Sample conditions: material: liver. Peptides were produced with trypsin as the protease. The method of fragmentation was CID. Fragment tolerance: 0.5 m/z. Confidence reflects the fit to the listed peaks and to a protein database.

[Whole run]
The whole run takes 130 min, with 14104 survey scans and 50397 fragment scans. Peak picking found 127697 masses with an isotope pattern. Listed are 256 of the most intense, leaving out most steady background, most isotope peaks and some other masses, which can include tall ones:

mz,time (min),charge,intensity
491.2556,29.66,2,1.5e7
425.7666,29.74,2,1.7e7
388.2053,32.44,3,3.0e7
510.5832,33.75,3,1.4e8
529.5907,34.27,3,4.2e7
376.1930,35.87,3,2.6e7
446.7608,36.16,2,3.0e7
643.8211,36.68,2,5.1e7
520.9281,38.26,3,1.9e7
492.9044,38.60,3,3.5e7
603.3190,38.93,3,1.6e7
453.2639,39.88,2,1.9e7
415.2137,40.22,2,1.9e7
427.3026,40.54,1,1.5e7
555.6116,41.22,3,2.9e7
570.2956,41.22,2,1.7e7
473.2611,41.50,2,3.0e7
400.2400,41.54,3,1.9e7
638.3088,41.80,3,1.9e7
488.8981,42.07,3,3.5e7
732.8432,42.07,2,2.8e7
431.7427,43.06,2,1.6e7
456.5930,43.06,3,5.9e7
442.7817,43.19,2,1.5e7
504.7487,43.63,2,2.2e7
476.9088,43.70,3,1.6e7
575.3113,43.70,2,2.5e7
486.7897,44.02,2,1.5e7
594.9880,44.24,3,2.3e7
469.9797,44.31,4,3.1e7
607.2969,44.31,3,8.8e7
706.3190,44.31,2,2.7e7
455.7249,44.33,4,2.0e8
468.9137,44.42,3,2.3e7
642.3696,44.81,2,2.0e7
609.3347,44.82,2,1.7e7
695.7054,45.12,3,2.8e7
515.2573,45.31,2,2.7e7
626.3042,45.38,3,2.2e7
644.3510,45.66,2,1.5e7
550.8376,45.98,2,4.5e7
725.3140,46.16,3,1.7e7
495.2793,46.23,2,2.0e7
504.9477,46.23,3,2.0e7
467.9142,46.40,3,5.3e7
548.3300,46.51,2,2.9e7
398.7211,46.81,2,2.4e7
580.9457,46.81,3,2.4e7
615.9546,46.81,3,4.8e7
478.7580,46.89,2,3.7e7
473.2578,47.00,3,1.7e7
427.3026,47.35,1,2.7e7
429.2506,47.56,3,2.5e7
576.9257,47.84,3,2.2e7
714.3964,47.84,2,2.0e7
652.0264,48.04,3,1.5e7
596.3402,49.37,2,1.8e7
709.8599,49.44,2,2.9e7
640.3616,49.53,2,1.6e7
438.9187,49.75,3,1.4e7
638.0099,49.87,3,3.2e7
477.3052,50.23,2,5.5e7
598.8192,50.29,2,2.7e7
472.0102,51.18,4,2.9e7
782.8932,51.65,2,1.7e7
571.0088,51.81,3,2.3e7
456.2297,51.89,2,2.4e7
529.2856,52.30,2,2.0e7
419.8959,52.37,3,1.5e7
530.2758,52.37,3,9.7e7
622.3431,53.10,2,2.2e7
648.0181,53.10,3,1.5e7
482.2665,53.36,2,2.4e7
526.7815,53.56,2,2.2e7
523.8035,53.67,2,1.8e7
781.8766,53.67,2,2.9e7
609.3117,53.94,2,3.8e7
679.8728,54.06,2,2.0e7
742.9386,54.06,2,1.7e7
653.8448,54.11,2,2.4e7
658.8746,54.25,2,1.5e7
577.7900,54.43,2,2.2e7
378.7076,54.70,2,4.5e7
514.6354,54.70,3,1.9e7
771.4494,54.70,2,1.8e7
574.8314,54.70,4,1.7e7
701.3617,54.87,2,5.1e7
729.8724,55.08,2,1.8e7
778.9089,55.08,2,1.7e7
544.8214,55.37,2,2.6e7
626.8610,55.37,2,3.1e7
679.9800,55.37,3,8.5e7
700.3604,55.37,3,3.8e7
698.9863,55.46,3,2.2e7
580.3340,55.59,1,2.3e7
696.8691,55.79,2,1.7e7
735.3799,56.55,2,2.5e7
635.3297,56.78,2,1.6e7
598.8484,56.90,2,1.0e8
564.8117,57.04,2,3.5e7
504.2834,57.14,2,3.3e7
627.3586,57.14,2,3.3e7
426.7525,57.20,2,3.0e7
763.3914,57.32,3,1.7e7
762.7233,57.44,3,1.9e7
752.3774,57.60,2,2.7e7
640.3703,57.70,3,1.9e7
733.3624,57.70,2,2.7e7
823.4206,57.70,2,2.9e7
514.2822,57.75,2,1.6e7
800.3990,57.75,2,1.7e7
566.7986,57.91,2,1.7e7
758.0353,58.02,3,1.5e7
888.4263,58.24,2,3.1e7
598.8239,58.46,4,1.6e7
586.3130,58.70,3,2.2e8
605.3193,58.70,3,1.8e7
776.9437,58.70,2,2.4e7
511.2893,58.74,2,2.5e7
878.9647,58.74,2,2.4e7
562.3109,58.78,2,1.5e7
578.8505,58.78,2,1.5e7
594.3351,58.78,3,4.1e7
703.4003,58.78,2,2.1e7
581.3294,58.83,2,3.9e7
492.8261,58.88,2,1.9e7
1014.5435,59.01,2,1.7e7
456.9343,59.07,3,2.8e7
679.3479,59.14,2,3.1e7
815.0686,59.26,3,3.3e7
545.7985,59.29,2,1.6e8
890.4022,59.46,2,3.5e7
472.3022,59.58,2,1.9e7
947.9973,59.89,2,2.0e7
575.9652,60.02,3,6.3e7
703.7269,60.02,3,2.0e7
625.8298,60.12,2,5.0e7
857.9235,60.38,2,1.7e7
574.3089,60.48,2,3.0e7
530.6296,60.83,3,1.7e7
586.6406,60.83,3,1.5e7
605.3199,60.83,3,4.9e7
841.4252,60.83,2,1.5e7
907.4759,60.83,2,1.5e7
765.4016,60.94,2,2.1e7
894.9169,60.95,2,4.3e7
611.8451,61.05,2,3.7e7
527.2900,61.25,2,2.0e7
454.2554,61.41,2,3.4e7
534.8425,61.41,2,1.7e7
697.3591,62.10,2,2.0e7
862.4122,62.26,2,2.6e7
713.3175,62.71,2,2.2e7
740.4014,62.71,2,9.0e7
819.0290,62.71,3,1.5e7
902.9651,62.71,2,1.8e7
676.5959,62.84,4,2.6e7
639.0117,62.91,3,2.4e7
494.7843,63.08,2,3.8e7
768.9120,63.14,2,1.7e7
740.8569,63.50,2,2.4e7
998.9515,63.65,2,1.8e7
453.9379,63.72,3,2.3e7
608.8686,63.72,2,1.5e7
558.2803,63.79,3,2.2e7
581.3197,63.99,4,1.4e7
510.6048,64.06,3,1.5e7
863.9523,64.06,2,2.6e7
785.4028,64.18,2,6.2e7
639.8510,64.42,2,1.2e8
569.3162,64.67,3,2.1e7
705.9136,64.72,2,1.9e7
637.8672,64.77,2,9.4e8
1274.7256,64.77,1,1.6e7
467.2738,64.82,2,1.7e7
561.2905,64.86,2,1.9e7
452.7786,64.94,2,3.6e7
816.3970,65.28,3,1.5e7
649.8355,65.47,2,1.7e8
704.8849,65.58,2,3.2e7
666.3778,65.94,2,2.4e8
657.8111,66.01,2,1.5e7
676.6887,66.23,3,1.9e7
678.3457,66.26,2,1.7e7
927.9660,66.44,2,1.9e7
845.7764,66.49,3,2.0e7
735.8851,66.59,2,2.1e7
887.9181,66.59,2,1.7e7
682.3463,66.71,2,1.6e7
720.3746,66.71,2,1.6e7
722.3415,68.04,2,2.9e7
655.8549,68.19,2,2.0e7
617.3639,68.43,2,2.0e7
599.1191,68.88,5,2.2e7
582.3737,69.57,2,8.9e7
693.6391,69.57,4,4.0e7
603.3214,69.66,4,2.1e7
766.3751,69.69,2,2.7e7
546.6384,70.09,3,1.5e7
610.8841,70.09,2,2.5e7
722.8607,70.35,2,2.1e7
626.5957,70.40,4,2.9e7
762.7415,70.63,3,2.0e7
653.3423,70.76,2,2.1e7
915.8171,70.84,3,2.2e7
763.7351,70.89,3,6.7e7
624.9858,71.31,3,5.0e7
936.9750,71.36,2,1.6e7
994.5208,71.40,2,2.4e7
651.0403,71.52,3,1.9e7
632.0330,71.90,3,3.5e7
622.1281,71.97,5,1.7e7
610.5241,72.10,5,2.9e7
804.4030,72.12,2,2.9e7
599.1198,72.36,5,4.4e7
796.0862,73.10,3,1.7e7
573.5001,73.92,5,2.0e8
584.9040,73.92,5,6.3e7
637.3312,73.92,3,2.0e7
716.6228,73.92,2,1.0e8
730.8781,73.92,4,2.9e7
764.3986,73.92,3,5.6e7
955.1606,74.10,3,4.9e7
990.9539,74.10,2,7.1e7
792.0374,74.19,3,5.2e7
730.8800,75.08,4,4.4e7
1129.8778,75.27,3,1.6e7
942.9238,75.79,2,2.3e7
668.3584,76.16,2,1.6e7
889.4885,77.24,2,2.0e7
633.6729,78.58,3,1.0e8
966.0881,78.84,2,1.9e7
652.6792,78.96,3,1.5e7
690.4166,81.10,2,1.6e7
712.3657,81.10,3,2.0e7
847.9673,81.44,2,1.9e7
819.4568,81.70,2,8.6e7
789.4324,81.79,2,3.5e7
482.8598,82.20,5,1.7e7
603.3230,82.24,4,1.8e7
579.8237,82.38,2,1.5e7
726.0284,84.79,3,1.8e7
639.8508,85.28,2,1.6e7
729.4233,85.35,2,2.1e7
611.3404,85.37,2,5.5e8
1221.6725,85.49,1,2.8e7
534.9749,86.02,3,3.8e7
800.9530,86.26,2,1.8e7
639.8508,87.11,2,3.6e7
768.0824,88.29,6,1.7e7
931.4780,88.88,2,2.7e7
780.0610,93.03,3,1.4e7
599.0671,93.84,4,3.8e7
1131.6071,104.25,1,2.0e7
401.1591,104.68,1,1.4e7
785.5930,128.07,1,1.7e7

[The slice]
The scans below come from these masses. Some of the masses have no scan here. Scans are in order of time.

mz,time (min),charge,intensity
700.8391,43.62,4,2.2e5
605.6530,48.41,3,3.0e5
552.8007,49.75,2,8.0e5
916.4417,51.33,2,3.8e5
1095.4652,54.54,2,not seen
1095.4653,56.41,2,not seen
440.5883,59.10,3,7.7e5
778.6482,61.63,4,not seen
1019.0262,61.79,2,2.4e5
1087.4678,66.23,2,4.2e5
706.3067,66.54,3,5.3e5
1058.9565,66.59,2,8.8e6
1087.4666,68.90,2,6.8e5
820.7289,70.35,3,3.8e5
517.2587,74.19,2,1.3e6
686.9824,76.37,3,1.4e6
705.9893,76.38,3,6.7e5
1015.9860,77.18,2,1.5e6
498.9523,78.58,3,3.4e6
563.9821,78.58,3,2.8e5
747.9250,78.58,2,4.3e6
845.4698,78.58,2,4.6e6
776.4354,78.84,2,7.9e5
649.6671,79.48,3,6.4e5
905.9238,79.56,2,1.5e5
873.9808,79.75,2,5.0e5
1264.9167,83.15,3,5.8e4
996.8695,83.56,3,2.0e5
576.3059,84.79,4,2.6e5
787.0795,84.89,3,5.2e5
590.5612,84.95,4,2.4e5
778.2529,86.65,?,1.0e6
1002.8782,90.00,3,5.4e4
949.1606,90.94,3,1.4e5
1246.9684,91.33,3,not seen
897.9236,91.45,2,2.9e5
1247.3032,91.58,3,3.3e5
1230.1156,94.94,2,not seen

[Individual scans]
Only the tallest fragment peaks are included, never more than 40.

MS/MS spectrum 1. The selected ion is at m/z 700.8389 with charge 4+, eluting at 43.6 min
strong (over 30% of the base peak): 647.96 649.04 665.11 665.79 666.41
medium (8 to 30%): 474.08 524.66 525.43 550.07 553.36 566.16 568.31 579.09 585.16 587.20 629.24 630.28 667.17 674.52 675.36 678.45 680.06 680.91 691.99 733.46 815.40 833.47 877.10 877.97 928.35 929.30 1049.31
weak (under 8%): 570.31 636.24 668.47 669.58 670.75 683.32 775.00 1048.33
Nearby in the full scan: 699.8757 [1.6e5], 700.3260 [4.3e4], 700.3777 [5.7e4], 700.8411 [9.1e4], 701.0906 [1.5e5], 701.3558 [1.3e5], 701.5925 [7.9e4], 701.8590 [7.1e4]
Top hit: [Carbamidomethyl]-TNHIGHTGYLNTVTVSPDGSLC[Carbamidomethyl]ASGGK
Estimated confidence: very weak
Lower-ranked matches: TNHIGH[Carbamidomethyl]TGYLNTVTVSPDGSLC[Carbamidomethyl]ASGGK [very weak]; TNH[Carbamidomethyl]IGHTGYLNTVTVSPDGSLC[Carbamidomethyl]ASGGK [very weak]
Assigned peaks for the leading candidate:
mz,ion
1048.33,y11
568.31,y12²⁺
668.47,y14²⁺
733.46,b13²⁺
833.47,b15²⁺
877.10,b16²⁺
585.16,b16³⁺
775.00,b14-H2O²⁺

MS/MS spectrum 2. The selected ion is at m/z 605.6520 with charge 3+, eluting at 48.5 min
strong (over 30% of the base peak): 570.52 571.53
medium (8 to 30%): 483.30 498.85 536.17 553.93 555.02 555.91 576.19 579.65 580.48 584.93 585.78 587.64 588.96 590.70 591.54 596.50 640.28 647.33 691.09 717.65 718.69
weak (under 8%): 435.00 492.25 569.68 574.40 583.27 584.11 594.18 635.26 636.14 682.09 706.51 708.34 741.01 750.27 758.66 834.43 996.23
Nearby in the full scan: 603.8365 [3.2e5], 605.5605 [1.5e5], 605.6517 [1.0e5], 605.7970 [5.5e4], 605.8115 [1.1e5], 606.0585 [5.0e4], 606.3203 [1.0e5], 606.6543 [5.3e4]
Top hit: [Carbamidomethyl]-DVRPITEQIAVTAGC[Carbamidomethyl]K
Estimated confidence: very weak
Lower-ranked matches: none in contention
Assigned peaks:
mz,ion
536.17,y5
635.26,y6
706.51,y7
498.85,b8²⁺
590.70,b10²⁺
640.28,b11²⁺
691.09,b12²⁺

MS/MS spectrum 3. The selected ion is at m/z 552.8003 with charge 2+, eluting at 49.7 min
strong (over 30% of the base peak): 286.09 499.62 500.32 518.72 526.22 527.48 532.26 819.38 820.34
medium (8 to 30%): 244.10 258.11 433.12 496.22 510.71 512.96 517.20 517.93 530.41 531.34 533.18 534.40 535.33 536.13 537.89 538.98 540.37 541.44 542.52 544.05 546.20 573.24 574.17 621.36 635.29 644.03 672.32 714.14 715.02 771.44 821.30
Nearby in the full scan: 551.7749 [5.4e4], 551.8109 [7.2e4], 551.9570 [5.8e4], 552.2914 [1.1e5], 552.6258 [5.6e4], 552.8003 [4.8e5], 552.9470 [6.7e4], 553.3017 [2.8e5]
Top hit: [Carbamidomethyl]-VEFVSELPK
Estimated confidence: weak
Lower-ranked matches: VE[Carbamidomethyl]FVSELPK [very weak]
Assigned peaks for the leading candidate:
mz,ion
244.10,y2
573.24,y5
672.32,y6
819.38,y7
286.09,b2
433.12,b3
532.26,b4
258.11,a2
533.18,b4 iso1
820.34,y7 iso1

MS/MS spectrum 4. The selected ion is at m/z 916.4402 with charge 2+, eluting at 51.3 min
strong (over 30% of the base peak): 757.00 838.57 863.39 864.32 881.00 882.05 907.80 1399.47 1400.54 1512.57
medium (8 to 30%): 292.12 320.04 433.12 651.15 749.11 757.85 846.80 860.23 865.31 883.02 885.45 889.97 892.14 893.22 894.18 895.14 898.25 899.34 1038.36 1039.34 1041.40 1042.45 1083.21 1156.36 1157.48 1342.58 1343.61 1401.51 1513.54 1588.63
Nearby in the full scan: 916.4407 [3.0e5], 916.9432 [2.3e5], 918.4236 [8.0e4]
Top hit: [Carbamidomethyl]-VYIGGEDYEKEFTPK
Estimated confidence: moderate
Lower-ranked matches: none in contention
Assigned peaks:
mz,ion
749.11,y6
1041.40,y8
1156.36,y9
1342.58,y11
1399.47,y12
1512.57,y13
757.00,y13²⁺
838.57,y14²⁺
320.04,b2
433.12,b3
1083.21,b9
1588.63,b13
860.23,y7-H2O
292.12,a2
1343.61,y11 iso1
1400.54,y12 iso1
1513.54,y13 iso1

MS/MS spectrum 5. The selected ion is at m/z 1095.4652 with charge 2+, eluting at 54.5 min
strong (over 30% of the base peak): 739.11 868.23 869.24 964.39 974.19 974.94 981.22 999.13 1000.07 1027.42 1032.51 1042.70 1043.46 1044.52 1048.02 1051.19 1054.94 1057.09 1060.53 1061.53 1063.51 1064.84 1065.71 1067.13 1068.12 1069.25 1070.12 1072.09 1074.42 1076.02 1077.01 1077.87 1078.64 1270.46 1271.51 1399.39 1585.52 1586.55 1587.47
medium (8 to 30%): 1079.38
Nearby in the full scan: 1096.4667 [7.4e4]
Top hit: NEFTLGEEC[Carbamidomethyl]ELETM[Oxidation]TGE[Carbamidomethyl]K
Estimated confidence: very weak
Lower-ranked matches: NEFTLGEEC[Carbamidomethyl]ELE[Carbamidomethyl]TM[Oxidation]TGEK [very weak]
Assigned peaks for the leading candidate:
mz,ion
739.11,y6
868.23,y7
981.22,y8
1270.46,y10
1399.39,y11
1585.52,y13
1271.51,y10 iso1

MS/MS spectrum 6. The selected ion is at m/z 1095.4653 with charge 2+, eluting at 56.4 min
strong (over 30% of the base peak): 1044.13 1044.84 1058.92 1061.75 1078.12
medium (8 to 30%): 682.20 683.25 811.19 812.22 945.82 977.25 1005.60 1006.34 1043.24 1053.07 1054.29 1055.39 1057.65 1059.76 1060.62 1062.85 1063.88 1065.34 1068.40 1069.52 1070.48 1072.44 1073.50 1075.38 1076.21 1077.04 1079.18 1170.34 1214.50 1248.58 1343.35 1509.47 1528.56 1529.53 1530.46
Top hit: [Carbamidomethyl]-NEFTLGEEC[Carbamidomethyl]ELETM[Oxidation]TGEK
Estimated confidence: very weak
Lower-ranked matches: none in contention
Assigned peaks:
mz,ion
682.20,y6
811.19,y7
1528.56,y13
977.25,b8

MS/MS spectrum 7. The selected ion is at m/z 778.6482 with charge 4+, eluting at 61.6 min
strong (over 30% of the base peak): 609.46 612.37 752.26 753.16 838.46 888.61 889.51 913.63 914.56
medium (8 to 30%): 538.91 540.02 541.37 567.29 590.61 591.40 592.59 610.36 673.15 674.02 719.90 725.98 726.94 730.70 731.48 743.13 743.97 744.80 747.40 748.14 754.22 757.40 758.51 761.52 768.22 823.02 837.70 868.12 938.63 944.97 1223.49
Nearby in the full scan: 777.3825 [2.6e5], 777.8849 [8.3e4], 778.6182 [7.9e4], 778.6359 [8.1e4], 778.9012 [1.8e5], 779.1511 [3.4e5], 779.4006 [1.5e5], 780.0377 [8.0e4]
Top hit: [Carbamidomethyl]-LQVEHTVTEEITDVDLVHAQIHVSEGR
Estimated confidence: very weak
Lower-ranked matches: LQVEH[Carbamidomethyl]TVTEEITDVDLVHAQIHVSEGR [very weak]
Assigned peaks for the leading candidate:
mz,ion
567.29,y10²⁺
888.61,y16²⁺
944.97,y17²⁺
938.63,y25³⁺
1223.49,b10
612.37,b10²⁺
747.40,b6-H2O

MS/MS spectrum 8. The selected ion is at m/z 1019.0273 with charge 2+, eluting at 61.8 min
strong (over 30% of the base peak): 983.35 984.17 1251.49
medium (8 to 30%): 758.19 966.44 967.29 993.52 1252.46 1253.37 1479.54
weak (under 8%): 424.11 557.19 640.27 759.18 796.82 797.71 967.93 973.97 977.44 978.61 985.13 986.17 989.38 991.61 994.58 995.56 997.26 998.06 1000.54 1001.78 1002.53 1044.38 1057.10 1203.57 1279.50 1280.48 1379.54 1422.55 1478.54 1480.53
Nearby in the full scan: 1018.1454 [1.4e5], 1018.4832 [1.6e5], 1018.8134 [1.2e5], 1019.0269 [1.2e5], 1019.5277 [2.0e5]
Top hit: [Carbamidomethyl]-LASLSEKPPAIDWAYYR
Estimated confidence: very weak
Lower-ranked matches: none in contention
Assigned peaks:
mz,ion
758.19,y5
1251.49,y10
1379.54,y11
1279.50,b12
424.11,b4-H2O
640.27,b6-H2O
759.18,y5 iso1
1252.46,y10 iso1
1280.48,b12 iso1

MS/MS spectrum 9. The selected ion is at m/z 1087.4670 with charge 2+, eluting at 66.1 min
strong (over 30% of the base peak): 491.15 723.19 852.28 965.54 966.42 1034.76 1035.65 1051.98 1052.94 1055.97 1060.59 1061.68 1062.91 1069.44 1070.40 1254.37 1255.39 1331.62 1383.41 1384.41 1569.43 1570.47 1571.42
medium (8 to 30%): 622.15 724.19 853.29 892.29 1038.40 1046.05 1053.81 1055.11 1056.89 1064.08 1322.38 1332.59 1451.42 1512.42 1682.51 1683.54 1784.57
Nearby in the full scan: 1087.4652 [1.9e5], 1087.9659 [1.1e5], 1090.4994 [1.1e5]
Top hit: NEFTLGEEC[Carbamidomethyl]ELETMTGE[Carbamidomethyl]K
Estimated confidence: moderate
Lower-ranked matches: NEFTLGEEC[Carbamidomethyl]ELETMTGEK[Carbamidomethyl] [very weak]
Assigned peaks for the leading candidate:
mz,ion
491.15,y4
622.15,y5
723.19,y6
852.28,y7
1254.37,y10
1383.41,y11
1512.42,y12
1569.43,y13
1682.51,y14
1322.38,b11
1451.42,b12
1683.54,b14
1784.57,b15
892.29,a8 or y15²⁺
724.19,y6 iso1
853.29,y7 iso1
1255.39,y10 iso1
1384.41,y11 iso1
1570.47,y13 iso1

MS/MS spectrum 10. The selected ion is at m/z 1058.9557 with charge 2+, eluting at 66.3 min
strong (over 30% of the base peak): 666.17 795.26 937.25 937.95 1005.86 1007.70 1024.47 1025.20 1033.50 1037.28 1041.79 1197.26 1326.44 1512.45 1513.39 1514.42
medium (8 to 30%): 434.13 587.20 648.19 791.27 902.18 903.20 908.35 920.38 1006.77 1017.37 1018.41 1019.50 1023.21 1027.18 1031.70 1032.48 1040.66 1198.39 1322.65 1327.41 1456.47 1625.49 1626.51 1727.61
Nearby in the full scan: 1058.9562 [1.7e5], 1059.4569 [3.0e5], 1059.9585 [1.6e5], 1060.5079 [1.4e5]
Top hit: NEFTLGEEC[Carbamidomethyl]ELETMTGEK
Estimated confidence: very strong
Lower-ranked matches: none in contention
Assigned peaks:
mz,ion
434.13,y4
666.17,y6
795.26,y7
908.35,y8
1037.28,y9
1197.26,y10
1326.44,y11
1512.45,y13
1625.49,y14
937.25,y16²⁺
791.27,b7
920.38,b8
648.19,y6-H2O
587.20,b5-H2O
902.18,b8-H2O
1198.39,y10 iso1
1327.41,y11 iso1
1513.39,y13 iso1
1626.51,y14 iso1

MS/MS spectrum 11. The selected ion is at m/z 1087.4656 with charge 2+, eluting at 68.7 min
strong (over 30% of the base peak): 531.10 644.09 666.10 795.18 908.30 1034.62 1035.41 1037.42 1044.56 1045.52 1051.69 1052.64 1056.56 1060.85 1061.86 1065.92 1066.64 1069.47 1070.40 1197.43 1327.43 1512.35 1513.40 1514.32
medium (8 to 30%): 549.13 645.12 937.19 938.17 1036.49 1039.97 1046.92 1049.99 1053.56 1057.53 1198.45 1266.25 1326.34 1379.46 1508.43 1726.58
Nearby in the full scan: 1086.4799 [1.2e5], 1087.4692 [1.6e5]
Relative to scan 10, this peptide measures about 57.02 Da heavier. Recurring here: that scan's y6, y7, y8, y9, y10, y11, y13 and y16²⁺.
Top hit: [Carbamidomethyl]-NEFTLGEEC[Carbamidomethyl]ELETMTGEK
Estimated confidence: moderate
Lower-ranked matches: none in contention
Assigned peaks:
mz,ion
666.10,y6
795.18,y7
908.30,y8
1037.42,y9
1197.43,y10
1326.34,y11
1512.35,y13
1726.58,y15
937.19,y16²⁺
549.13,b4
1266.25,b10
1379.46,b11
1508.43,b12
531.10,b4-H2O
644.09,b5-H2O
1198.45,y10 iso1
1513.40,y13 iso1

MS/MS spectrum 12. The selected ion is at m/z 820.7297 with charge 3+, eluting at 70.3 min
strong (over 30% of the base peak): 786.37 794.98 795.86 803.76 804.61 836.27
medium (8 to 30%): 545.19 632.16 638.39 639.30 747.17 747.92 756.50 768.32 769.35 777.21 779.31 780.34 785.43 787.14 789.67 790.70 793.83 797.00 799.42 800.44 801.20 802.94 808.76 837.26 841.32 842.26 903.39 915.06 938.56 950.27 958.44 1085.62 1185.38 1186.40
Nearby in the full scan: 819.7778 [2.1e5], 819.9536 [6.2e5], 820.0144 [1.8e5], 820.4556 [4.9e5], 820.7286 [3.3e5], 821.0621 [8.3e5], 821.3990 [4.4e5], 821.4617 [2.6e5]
Top hit: [Carbamidomethyl]-SFSNYRPFEPQTLGFSPSWR
Estimated confidence: weak
Lower-ranked matches: none in contention
Assigned peaks:
mz,ion
545.19,y4
632.16,y5
779.31,y6
836.27,y7
638.39,y11²⁺
903.39,y15²⁺
1185.38,b9
756.50,b12²⁺
841.32,b14²⁺
915.06,b15²⁺
958.44,b16²⁺
803.76,b13-H2O²⁺
780.34,y6 iso1
837.26,y7 iso1

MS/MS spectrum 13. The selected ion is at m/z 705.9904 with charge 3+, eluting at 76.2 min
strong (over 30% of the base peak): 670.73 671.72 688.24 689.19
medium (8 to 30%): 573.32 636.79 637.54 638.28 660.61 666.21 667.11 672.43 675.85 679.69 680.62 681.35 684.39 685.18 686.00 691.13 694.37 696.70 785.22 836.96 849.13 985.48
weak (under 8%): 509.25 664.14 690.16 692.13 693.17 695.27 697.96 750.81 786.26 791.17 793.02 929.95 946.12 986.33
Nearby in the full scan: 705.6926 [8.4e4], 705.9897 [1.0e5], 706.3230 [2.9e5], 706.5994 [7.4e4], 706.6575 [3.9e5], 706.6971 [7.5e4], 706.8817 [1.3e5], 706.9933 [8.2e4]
Top hit: no reliable match

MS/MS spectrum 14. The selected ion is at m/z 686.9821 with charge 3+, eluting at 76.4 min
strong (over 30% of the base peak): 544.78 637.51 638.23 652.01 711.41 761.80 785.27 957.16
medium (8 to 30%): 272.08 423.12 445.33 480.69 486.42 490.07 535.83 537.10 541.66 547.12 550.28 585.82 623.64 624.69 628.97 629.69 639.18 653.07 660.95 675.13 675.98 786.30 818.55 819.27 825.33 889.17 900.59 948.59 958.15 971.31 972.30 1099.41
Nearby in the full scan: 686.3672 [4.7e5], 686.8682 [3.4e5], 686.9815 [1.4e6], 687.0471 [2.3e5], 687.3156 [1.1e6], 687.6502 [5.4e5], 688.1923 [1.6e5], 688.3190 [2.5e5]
Top hit: GRDC[Carbamidomethyl]GDEVAQWFTNYLK
Estimated confidence: very strong
Lower-ranked matches: none in contention
Assigned peaks:
mz,ion
423.12,y3
537.10,y4
638.23,y5
785.27,y6
971.31,y7
1099.41,y8
550.28,y8²⁺
585.82,y9²⁺
660.95,b6
889.17,b8
445.33,b8²⁺
480.69,b9²⁺
544.78,b10²⁺
637.51,b11²⁺
711.41,b12²⁺
761.80,b13²⁺
818.55,b14²⁺
900.59,b15²⁺
957.16,b16²⁺
639.18,y5 iso1
972.30,y7 iso1

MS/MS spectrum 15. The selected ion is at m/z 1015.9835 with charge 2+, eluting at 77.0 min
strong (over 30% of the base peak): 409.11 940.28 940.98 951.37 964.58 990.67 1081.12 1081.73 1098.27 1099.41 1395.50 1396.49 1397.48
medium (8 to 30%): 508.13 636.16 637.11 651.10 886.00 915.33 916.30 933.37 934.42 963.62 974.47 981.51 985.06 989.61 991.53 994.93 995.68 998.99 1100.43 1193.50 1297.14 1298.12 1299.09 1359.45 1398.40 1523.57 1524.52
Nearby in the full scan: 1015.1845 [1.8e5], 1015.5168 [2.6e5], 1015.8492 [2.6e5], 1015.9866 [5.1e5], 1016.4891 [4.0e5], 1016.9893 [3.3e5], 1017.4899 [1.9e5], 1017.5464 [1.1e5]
Top hit: [Carbamidomethyl]-GFFVQPTVFSNVTDEMR
Estimated confidence: very weak
Lower-ranked matches: none in contention
Assigned peaks:
mz,ion
651.10,y5
951.37,y8
1098.27,y9
1395.50,y12
1523.57,y13
409.11,b3
508.13,b4
636.16,b5
933.37,b8
915.33,b8-H2O
916.30,b8-NH3
1099.41,y9 iso1
1396.49,y12 iso1
1524.52,y13 iso1

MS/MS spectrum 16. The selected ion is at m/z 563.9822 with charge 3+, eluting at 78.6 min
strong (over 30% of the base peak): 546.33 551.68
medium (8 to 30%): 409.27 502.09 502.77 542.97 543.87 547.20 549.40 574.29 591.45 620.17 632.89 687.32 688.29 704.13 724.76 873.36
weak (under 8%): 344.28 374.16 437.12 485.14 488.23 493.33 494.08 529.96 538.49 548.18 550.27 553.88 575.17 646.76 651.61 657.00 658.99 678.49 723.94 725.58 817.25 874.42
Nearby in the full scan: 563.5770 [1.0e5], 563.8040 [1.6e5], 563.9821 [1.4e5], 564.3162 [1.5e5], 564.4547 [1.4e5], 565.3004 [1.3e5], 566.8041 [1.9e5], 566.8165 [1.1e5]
Top hit: IFNTNNLWISLGAVK
Estimated confidence: strong
Lower-ranked matches: none in contention
Assigned peaks:
mz,ion
374.16,y4
574.29,y6
687.32,y7
344.28,y7²⁺
873.36,y8
437.12,y8²⁺
704.13,b6
817.25,b7
409.27,b7²⁺
502.09,b8²⁺
575.17,y6 iso1
688.29,y7 iso1
874.42,y8 iso1

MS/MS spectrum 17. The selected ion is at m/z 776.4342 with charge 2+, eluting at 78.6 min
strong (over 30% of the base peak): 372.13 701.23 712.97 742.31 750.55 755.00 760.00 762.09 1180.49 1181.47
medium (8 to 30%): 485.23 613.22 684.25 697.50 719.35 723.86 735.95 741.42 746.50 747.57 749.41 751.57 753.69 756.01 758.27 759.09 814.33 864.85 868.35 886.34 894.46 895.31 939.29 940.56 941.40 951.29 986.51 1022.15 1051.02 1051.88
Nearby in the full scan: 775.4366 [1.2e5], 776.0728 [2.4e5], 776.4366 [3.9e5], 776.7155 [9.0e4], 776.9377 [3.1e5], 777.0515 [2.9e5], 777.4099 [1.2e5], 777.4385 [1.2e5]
Top hit: [Carbamidomethyl]-ANAIAWALAQIPQK
Estimated confidence: very weak
Lower-ranked matches: none in contention
Assigned peaks:
mz,ion
372.13,y3
485.23,y4
613.22,y5
939.29,b9
1180.49,b11
684.25,b6 or y6
868.35,y8 or b8
1181.47,b11 iso1

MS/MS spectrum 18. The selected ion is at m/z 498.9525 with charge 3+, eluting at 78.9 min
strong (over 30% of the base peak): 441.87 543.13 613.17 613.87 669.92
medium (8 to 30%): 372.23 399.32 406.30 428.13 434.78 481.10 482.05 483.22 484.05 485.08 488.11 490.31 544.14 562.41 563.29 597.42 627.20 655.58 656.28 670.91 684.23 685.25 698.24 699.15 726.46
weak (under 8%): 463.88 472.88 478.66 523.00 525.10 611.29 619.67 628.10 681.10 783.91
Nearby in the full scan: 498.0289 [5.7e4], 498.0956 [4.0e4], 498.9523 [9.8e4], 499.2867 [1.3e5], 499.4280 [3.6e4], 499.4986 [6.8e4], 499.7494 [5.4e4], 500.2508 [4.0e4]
Top hit: ANAIAWALAQIPQK
Estimated confidence: very strong
Lower-ranked matches: none in contention
Assigned peaks:
mz,ion
372.23,y3
485.08,y4
613.17,y5
684.23,y6
399.32,y7²⁺
434.78,y8²⁺
563.29,y10²⁺
619.67,y11²⁺
655.58,y12²⁺
627.20,b6
698.24,b7
406.30,b8²⁺
441.87,b9²⁺
562.41,b11²⁺
628.10,b6 iso1
685.25,y6 iso1

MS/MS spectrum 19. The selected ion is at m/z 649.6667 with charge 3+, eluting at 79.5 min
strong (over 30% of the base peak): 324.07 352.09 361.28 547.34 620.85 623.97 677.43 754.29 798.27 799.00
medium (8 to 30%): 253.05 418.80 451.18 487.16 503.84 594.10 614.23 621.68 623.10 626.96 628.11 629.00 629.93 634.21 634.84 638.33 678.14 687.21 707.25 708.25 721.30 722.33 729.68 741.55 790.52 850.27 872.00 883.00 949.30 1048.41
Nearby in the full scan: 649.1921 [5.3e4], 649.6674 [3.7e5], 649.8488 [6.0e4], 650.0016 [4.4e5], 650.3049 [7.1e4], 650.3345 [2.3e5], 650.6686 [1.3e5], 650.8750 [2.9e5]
Top hit: [Carbamidomethyl]-FFNQLFSGLDPHALAGR
Estimated confidence: strong
Lower-ranked matches: none in contention
Assigned peaks:
mz,ion
487.16,y5
721.30,y7
361.28,y7²⁺
418.80,y8²⁺
949.30,y9
503.84,y10²⁺
547.34,y11²⁺
620.85,y12²⁺
677.43,y13²⁺
741.55,y14²⁺
798.27,y15²⁺
872.00,y16²⁺
352.09,b2
594.10,b4
707.25,b5
614.23,b10²⁺
324.07,a2
708.25,b5 iso1
722.33,y7 iso1

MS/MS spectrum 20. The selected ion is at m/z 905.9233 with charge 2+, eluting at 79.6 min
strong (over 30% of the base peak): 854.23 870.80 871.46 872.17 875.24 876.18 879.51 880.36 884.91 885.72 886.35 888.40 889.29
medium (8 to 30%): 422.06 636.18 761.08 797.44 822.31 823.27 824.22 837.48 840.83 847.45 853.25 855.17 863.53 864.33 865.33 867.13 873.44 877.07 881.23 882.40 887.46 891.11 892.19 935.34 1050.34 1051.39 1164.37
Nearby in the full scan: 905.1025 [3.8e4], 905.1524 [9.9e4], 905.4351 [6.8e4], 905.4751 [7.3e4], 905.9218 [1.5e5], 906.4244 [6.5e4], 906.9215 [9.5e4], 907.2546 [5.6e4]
Top hit: DC[Carbamidomethyl]GTDVLDLWTLM[Oxidation]QK
Estimated confidence: strong
Lower-ranked matches: none in contention
Assigned peaks:
mz,ion
422.06,y3
636.18,y5
822.31,y6
935.34,y7
1050.34,y8
761.08,b7

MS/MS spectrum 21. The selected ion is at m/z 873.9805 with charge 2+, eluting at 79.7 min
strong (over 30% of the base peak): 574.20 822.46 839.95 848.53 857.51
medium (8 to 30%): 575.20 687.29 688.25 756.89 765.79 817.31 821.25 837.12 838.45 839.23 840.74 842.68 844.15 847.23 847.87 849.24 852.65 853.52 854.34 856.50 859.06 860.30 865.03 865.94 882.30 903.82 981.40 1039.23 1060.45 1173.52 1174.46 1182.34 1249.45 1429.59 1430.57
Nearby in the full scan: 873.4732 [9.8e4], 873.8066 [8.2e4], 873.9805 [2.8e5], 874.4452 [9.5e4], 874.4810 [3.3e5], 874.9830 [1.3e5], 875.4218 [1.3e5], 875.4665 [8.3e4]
Top hit: [Carbamidomethyl]-IFNTNNLWISLGAVK
Estimated confidence: very weak
Lower-ranked matches: none in contention
Assigned peaks:
mz,ion
574.20,y6
687.29,y7
1429.59,y13
1060.45,b8
1173.52,b9
1430.57,b12
865.03,parent-H2O²⁺
575.20,y6 iso1

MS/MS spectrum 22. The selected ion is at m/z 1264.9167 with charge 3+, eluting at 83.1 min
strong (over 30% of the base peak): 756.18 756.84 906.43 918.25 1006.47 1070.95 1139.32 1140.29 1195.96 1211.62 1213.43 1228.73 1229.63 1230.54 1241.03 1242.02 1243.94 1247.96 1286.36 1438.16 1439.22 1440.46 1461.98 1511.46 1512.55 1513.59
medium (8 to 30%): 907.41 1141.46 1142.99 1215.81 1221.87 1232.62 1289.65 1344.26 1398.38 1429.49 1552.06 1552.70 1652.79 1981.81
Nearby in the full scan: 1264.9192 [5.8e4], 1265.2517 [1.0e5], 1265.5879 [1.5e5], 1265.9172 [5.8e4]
Top hit: IYEGQVEVN[Deamidated]GGEYNVESIDGQPGAFTC[Carbamidomethyl]YLDAGLAR
Estimated confidence: strong
Lower-ranked matches: none in contention
Assigned peaks:
mz,ion
1139.32,y10
1286.36,y11
1511.46,y14
756.18,y14²⁺
906.43,y17²⁺
1006.47,y19²⁺
1070.95,y20²⁺
1438.16,y27²⁺
1552.06,y29²⁺
918.25,b8
1981.81,b18
1429.49,y27-NH3²⁺ or y27-H2O²⁺
1512.55,y14 iso1

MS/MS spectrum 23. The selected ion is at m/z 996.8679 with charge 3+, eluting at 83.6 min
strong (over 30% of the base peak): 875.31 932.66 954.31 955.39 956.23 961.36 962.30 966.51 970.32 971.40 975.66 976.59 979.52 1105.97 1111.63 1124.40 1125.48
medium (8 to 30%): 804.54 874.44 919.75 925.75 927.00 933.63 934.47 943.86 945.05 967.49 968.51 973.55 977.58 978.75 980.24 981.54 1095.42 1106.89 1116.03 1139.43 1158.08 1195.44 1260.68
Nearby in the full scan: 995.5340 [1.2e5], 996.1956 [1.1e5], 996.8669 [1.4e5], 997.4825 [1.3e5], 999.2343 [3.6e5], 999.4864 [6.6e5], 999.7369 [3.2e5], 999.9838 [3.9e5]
Top hit: none found

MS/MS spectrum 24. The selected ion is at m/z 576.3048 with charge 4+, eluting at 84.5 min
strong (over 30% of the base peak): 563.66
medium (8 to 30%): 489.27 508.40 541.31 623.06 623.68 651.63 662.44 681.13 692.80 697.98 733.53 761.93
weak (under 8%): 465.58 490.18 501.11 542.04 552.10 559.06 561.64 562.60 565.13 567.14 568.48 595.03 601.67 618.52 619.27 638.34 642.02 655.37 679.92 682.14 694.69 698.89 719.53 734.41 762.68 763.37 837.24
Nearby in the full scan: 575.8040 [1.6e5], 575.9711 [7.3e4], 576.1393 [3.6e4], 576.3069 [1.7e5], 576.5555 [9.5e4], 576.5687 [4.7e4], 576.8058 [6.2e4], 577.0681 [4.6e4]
Top hit: GRMEPIRWLLAAAGVEFEEK
Estimated confidence: strong
Lower-ranked matches: none in contention
Assigned peaks:
mz,ion
552.10,y4
681.13,y5
837.24,y7
662.44,b11²⁺
697.98,b12²⁺
733.53,b13²⁺
489.27,b13³⁺
761.93,b14²⁺
508.40,b14³⁺
541.31,b15³⁺
682.14,y5 iso1

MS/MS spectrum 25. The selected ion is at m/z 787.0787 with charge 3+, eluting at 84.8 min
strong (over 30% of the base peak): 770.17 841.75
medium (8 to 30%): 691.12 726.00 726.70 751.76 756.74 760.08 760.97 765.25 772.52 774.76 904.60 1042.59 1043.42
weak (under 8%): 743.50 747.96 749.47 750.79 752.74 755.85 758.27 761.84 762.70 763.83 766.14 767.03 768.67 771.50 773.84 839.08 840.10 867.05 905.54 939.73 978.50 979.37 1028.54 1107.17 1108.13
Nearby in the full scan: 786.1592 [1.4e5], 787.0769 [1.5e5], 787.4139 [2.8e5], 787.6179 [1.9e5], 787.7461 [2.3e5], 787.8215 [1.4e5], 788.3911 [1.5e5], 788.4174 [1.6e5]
Top hit: [Carbamidomethyl]-GRMEPIRWLLAAAGVEFEEK
Estimated confidence: very weak
Lower-ranked matches: none in contention
Assigned peaks:
mz,ion
691.12,b11²⁺
726.70,b12²⁺
840.10,b15²⁺
904.60,b16²⁺
1042.59,b18²⁺
1107.17,b19²⁺

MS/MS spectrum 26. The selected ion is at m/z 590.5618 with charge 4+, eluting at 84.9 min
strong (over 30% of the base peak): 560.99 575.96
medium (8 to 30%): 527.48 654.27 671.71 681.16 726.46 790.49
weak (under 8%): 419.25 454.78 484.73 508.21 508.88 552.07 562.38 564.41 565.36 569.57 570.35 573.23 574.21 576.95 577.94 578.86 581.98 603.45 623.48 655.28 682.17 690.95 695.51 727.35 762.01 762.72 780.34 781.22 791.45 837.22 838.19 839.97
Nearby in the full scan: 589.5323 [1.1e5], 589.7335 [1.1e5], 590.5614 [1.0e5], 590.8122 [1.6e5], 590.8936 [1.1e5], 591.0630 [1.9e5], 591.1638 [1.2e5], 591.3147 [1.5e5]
Top hit: [Carbamidomethyl]-GRMEPIRWLLAAAGVEFEEK
Estimated confidence: weak
Lower-ranked matches: GRME[Carbamidomethyl]PIRWLLAAAGVEFEEK [very weak]
Assigned peaks for the leading candidate:
mz,ion
552.07,y4
681.16,y5
780.34,y6
837.22,y7
726.46,b12²⁺
790.49,b14²⁺
527.48,b14³⁺
682.17,y5 iso1
838.19,y7 iso1

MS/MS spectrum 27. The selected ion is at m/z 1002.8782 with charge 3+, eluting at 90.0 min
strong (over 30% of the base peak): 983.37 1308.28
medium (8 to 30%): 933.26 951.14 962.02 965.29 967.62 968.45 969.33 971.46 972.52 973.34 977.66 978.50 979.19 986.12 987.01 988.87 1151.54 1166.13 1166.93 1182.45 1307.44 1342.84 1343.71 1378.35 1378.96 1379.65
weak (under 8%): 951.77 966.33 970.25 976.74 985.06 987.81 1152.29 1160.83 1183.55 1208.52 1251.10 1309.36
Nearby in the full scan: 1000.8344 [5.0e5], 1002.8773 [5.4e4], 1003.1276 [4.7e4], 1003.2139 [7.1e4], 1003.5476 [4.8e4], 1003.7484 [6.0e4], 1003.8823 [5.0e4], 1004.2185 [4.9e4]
Top hit: [Carbamidomethyl]-GHAAPILYAVWAEAGFLPEAELLNLRK
Estimated confidence: very weak
Lower-ranked matches: GH[Carbamidomethyl]AAPILYAVWAEAGFLPEAELLNLRK [very weak]
Assigned peaks for the leading candidate:
mz,ion
979.19,y17²⁺
1307.44,y23²⁺
1342.84,y24²⁺
1378.35,y25²⁺
1182.45,y10 or b22²⁺

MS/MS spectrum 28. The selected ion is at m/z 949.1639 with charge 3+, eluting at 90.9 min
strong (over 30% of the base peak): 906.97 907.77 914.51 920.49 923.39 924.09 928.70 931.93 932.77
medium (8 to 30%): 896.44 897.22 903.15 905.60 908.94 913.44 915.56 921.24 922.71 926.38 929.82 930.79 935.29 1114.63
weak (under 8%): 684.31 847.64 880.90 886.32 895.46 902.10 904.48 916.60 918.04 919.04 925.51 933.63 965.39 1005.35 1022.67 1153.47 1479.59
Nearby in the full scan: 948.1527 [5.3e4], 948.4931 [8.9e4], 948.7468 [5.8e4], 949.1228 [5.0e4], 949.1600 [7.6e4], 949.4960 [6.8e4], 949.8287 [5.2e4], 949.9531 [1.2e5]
Top hit: no reliable match

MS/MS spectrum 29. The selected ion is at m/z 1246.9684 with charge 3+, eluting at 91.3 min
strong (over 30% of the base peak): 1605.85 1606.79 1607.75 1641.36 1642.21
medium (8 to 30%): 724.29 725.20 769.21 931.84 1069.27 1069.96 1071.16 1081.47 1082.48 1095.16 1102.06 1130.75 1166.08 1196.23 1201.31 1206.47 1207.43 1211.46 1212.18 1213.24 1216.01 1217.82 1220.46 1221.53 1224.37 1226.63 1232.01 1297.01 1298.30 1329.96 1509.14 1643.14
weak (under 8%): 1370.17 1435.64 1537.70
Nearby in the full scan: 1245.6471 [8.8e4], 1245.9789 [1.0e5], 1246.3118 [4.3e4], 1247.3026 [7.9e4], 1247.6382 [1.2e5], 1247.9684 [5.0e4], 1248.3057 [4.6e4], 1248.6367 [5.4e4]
Top hit: DQTIAPSSSLFNPEDFKPLDPTQEPIFPPELLR
Estimated confidence: strong
Lower-ranked matches: none in contention
Assigned peaks:
mz,ion
724.29,y6
1081.47,y9
769.21,y13²⁺
931.84,y16²⁺
1069.27,y18²⁺
1297.01,y22²⁺
1370.17,y23²⁺
1605.85,y28²⁺
1641.36,y29²⁺
1166.08,y31³⁺
1102.06,b20²⁺
1201.31,b22²⁺
1329.96,b24²⁺
725.20,y6 iso1

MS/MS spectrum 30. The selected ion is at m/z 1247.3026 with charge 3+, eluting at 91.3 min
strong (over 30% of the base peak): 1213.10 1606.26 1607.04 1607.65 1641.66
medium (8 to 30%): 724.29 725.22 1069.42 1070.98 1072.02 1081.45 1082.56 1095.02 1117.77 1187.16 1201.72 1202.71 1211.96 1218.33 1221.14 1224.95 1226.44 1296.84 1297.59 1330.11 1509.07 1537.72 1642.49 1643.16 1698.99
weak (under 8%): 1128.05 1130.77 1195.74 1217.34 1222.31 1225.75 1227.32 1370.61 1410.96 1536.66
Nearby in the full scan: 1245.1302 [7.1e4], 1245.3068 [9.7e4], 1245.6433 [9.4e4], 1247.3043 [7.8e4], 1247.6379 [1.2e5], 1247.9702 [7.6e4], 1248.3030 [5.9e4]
Top hit: DQTIAPSSSLFNPEDFKPLDPTQEPIFPPELLR via the M+1 peak
Estimated confidence: very weak
Lower-ranked matches: DQTIAPSSSLFN[Deamidated]PEDFKPLDPTQEPIFPPELLR [very weak]; DQTIAPSSSLFNPEDFKPLDPTQ[Deamidated]EPIFPPELLR [very weak]
Assigned peaks for the leading candidate:
mz,ion
724.29,y6
1081.45,y9
1536.66,y13
1069.42,y18²⁺
1296.84,y22²⁺
1370.61,y23²⁺
1606.26,y28²⁺
1070.98,y28³⁺
1641.66,y29²⁺
1330.11,b24²⁺
1117.77,y19-H2O²⁺
725.22,y6 iso1

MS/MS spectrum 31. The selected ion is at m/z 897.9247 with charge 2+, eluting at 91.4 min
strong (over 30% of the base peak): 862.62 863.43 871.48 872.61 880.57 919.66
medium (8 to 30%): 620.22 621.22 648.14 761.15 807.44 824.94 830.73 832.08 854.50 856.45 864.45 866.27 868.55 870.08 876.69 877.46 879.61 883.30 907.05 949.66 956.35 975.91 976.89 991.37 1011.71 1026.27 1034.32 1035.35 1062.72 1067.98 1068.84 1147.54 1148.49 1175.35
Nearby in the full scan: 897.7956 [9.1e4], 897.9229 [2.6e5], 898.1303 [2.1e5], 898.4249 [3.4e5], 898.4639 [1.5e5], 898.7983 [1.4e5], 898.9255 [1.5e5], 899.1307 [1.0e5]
Relative to scan 20, this peptide measures about 16.00 Da lighter. The peaks in common include scan 20's b7. Shifted by that mass: that scan's y5 to 620.22, y7 to 919.66, y8 to 1034.32.
Top hit: DC[Carbamidomethyl]GTDVLDLWTLMQK
Estimated confidence: strong
Lower-ranked matches: none in contention
Assigned peaks:
mz,ion
620.22,y5
919.66,y7
1034.32,y8
1147.54,y9
648.14,b6
761.15,b7
1175.35,b10
621.22,y5 iso1
1148.49,y9 iso1

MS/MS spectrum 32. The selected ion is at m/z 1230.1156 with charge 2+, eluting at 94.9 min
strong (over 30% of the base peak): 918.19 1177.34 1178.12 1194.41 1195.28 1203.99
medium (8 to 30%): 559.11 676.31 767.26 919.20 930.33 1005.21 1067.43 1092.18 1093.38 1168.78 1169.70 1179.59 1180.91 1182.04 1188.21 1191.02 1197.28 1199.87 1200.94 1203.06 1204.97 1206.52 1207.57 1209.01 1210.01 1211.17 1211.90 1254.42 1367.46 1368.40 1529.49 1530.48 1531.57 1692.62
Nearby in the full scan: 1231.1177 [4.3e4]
Top hit: [Gln->pyro-Glu]-QVLALC[Carbamidomethyl]VYPNLLSSPDFPEDAK
Estimated confidence: strong
Lower-ranked matches: none in contention
Assigned peaks:
mz,ion
559.11,y5
918.19,y8
1005.21,y9
1092.18,y10
1529.49,y14
1692.62,y15
767.26,b7
930.33,b8
1254.42,b11
1367.46,b12
919.20,y8 iso1
1093.38,y10 iso1
1368.40,b12 iso1
1530.48,y14 iso1

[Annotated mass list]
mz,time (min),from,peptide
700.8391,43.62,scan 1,[Carbamidomethyl]-TNHIGHTGYLNTVTVSPDGSLC[Carbamidomethyl]ASGGK (only a guess)
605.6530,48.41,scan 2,[Carbamidomethyl]-DVRPITEQIAVTAGC[Carbamidomethyl]K (only a guess)
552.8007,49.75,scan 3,[Carbamidomethyl]-VEFVSELPK (only a guess)
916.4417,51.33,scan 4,[Carbamidomethyl]-VYIGGEDYEKEFTPK (uncertain)
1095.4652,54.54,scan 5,NEFTLGEEC[Carbamidomethyl]ELETM[Oxidation]TGE[Carbamidomethyl]K (only a guess)
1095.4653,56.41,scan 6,[Carbamidomethyl]-NEFTLGEEC[Carbamidomethyl]ELETM[Oxidation]TGEK (only a guess)
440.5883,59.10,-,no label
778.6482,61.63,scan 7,[Carbamidomethyl]-LQVEHTVTEEITDVDLVHAQIHVSEGR (only a guess)
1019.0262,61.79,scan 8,[Carbamidomethyl]-LASLSEKPPAIDWAYYR (only a guess)
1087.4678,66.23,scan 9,NEFTLGEEC[Carbamidomethyl]ELETMTGE[Carbamidomethyl]K (uncertain)
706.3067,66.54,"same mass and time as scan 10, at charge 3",NEFTLGEEC[Carbamidomethyl]ELETMTGEK
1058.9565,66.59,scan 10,NEFTLGEEC[Carbamidomethyl]ELETMTGEK
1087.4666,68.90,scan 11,[Carbamidomethyl]-NEFTLGEEC[Carbamidomethyl]ELETMTGEK (uncertain)
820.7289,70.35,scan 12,[Carbamidomethyl]-SFSNYRPFEPQTLGFSPSWR (only a guess)
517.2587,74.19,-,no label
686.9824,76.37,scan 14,GRDC[Carbamidomethyl]GDEVAQWFTNYLK
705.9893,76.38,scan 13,no label
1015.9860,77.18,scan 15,[Carbamidomethyl]-GFFVQPTVFSNVTDEMR (only a guess)
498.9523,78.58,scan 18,ANAIAWALAQIPQK
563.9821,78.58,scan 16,IFNTNNLWISLGAVK
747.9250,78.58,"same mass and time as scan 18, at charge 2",ANAIAWALAQIPQK
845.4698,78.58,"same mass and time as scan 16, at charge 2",IFNTNNLWISLGAVK
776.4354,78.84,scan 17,[Carbamidomethyl]-ANAIAWALAQIPQK (only a guess)
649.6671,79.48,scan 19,[Carbamidomethyl]-FFNQLFSGLDPHALAGR
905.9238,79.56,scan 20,DC[Carbamidomethyl]GTDVLDLWTLM[Oxidation]QK
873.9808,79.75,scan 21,[Carbamidomethyl]-IFNTNNLWISLGAVK (only a guess)
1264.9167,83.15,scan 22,IYEGQVEVN[Deamidated]GGEYNVESIDGQPGAFTC[Carbamidomethyl]YLDAGLAR
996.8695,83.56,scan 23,no label
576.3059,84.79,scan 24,GRMEPIRWLLAAAGVEFEEK
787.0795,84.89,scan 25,[Carbamidomethyl]-GRMEPIRWLLAAAGVEFEEK (only a guess)
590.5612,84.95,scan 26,[Carbamidomethyl]-GRMEPIRWLLAAAGVEFEEK (only a guess)
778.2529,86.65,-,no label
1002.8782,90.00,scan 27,[Carbamidomethyl]-GHAAPILYAVWAEAGFLPEAELLNLRK (only a guess)
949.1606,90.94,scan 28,no label
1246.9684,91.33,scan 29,DQTIAPSSSLFNPEDFKPLDPTQEPIFPPELLR
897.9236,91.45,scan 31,DC[Carbamidomethyl]GTDVLDLWTLMQK
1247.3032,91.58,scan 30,DQTIAPSSSLFNPEDFKPLDPTQEPIFPPELLR via the M+1 peak (only a guess)
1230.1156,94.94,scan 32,[Gln->pyro-Glu]-QVLALC[Carbamidomethyl]VYPNLLSSPDFPEDAK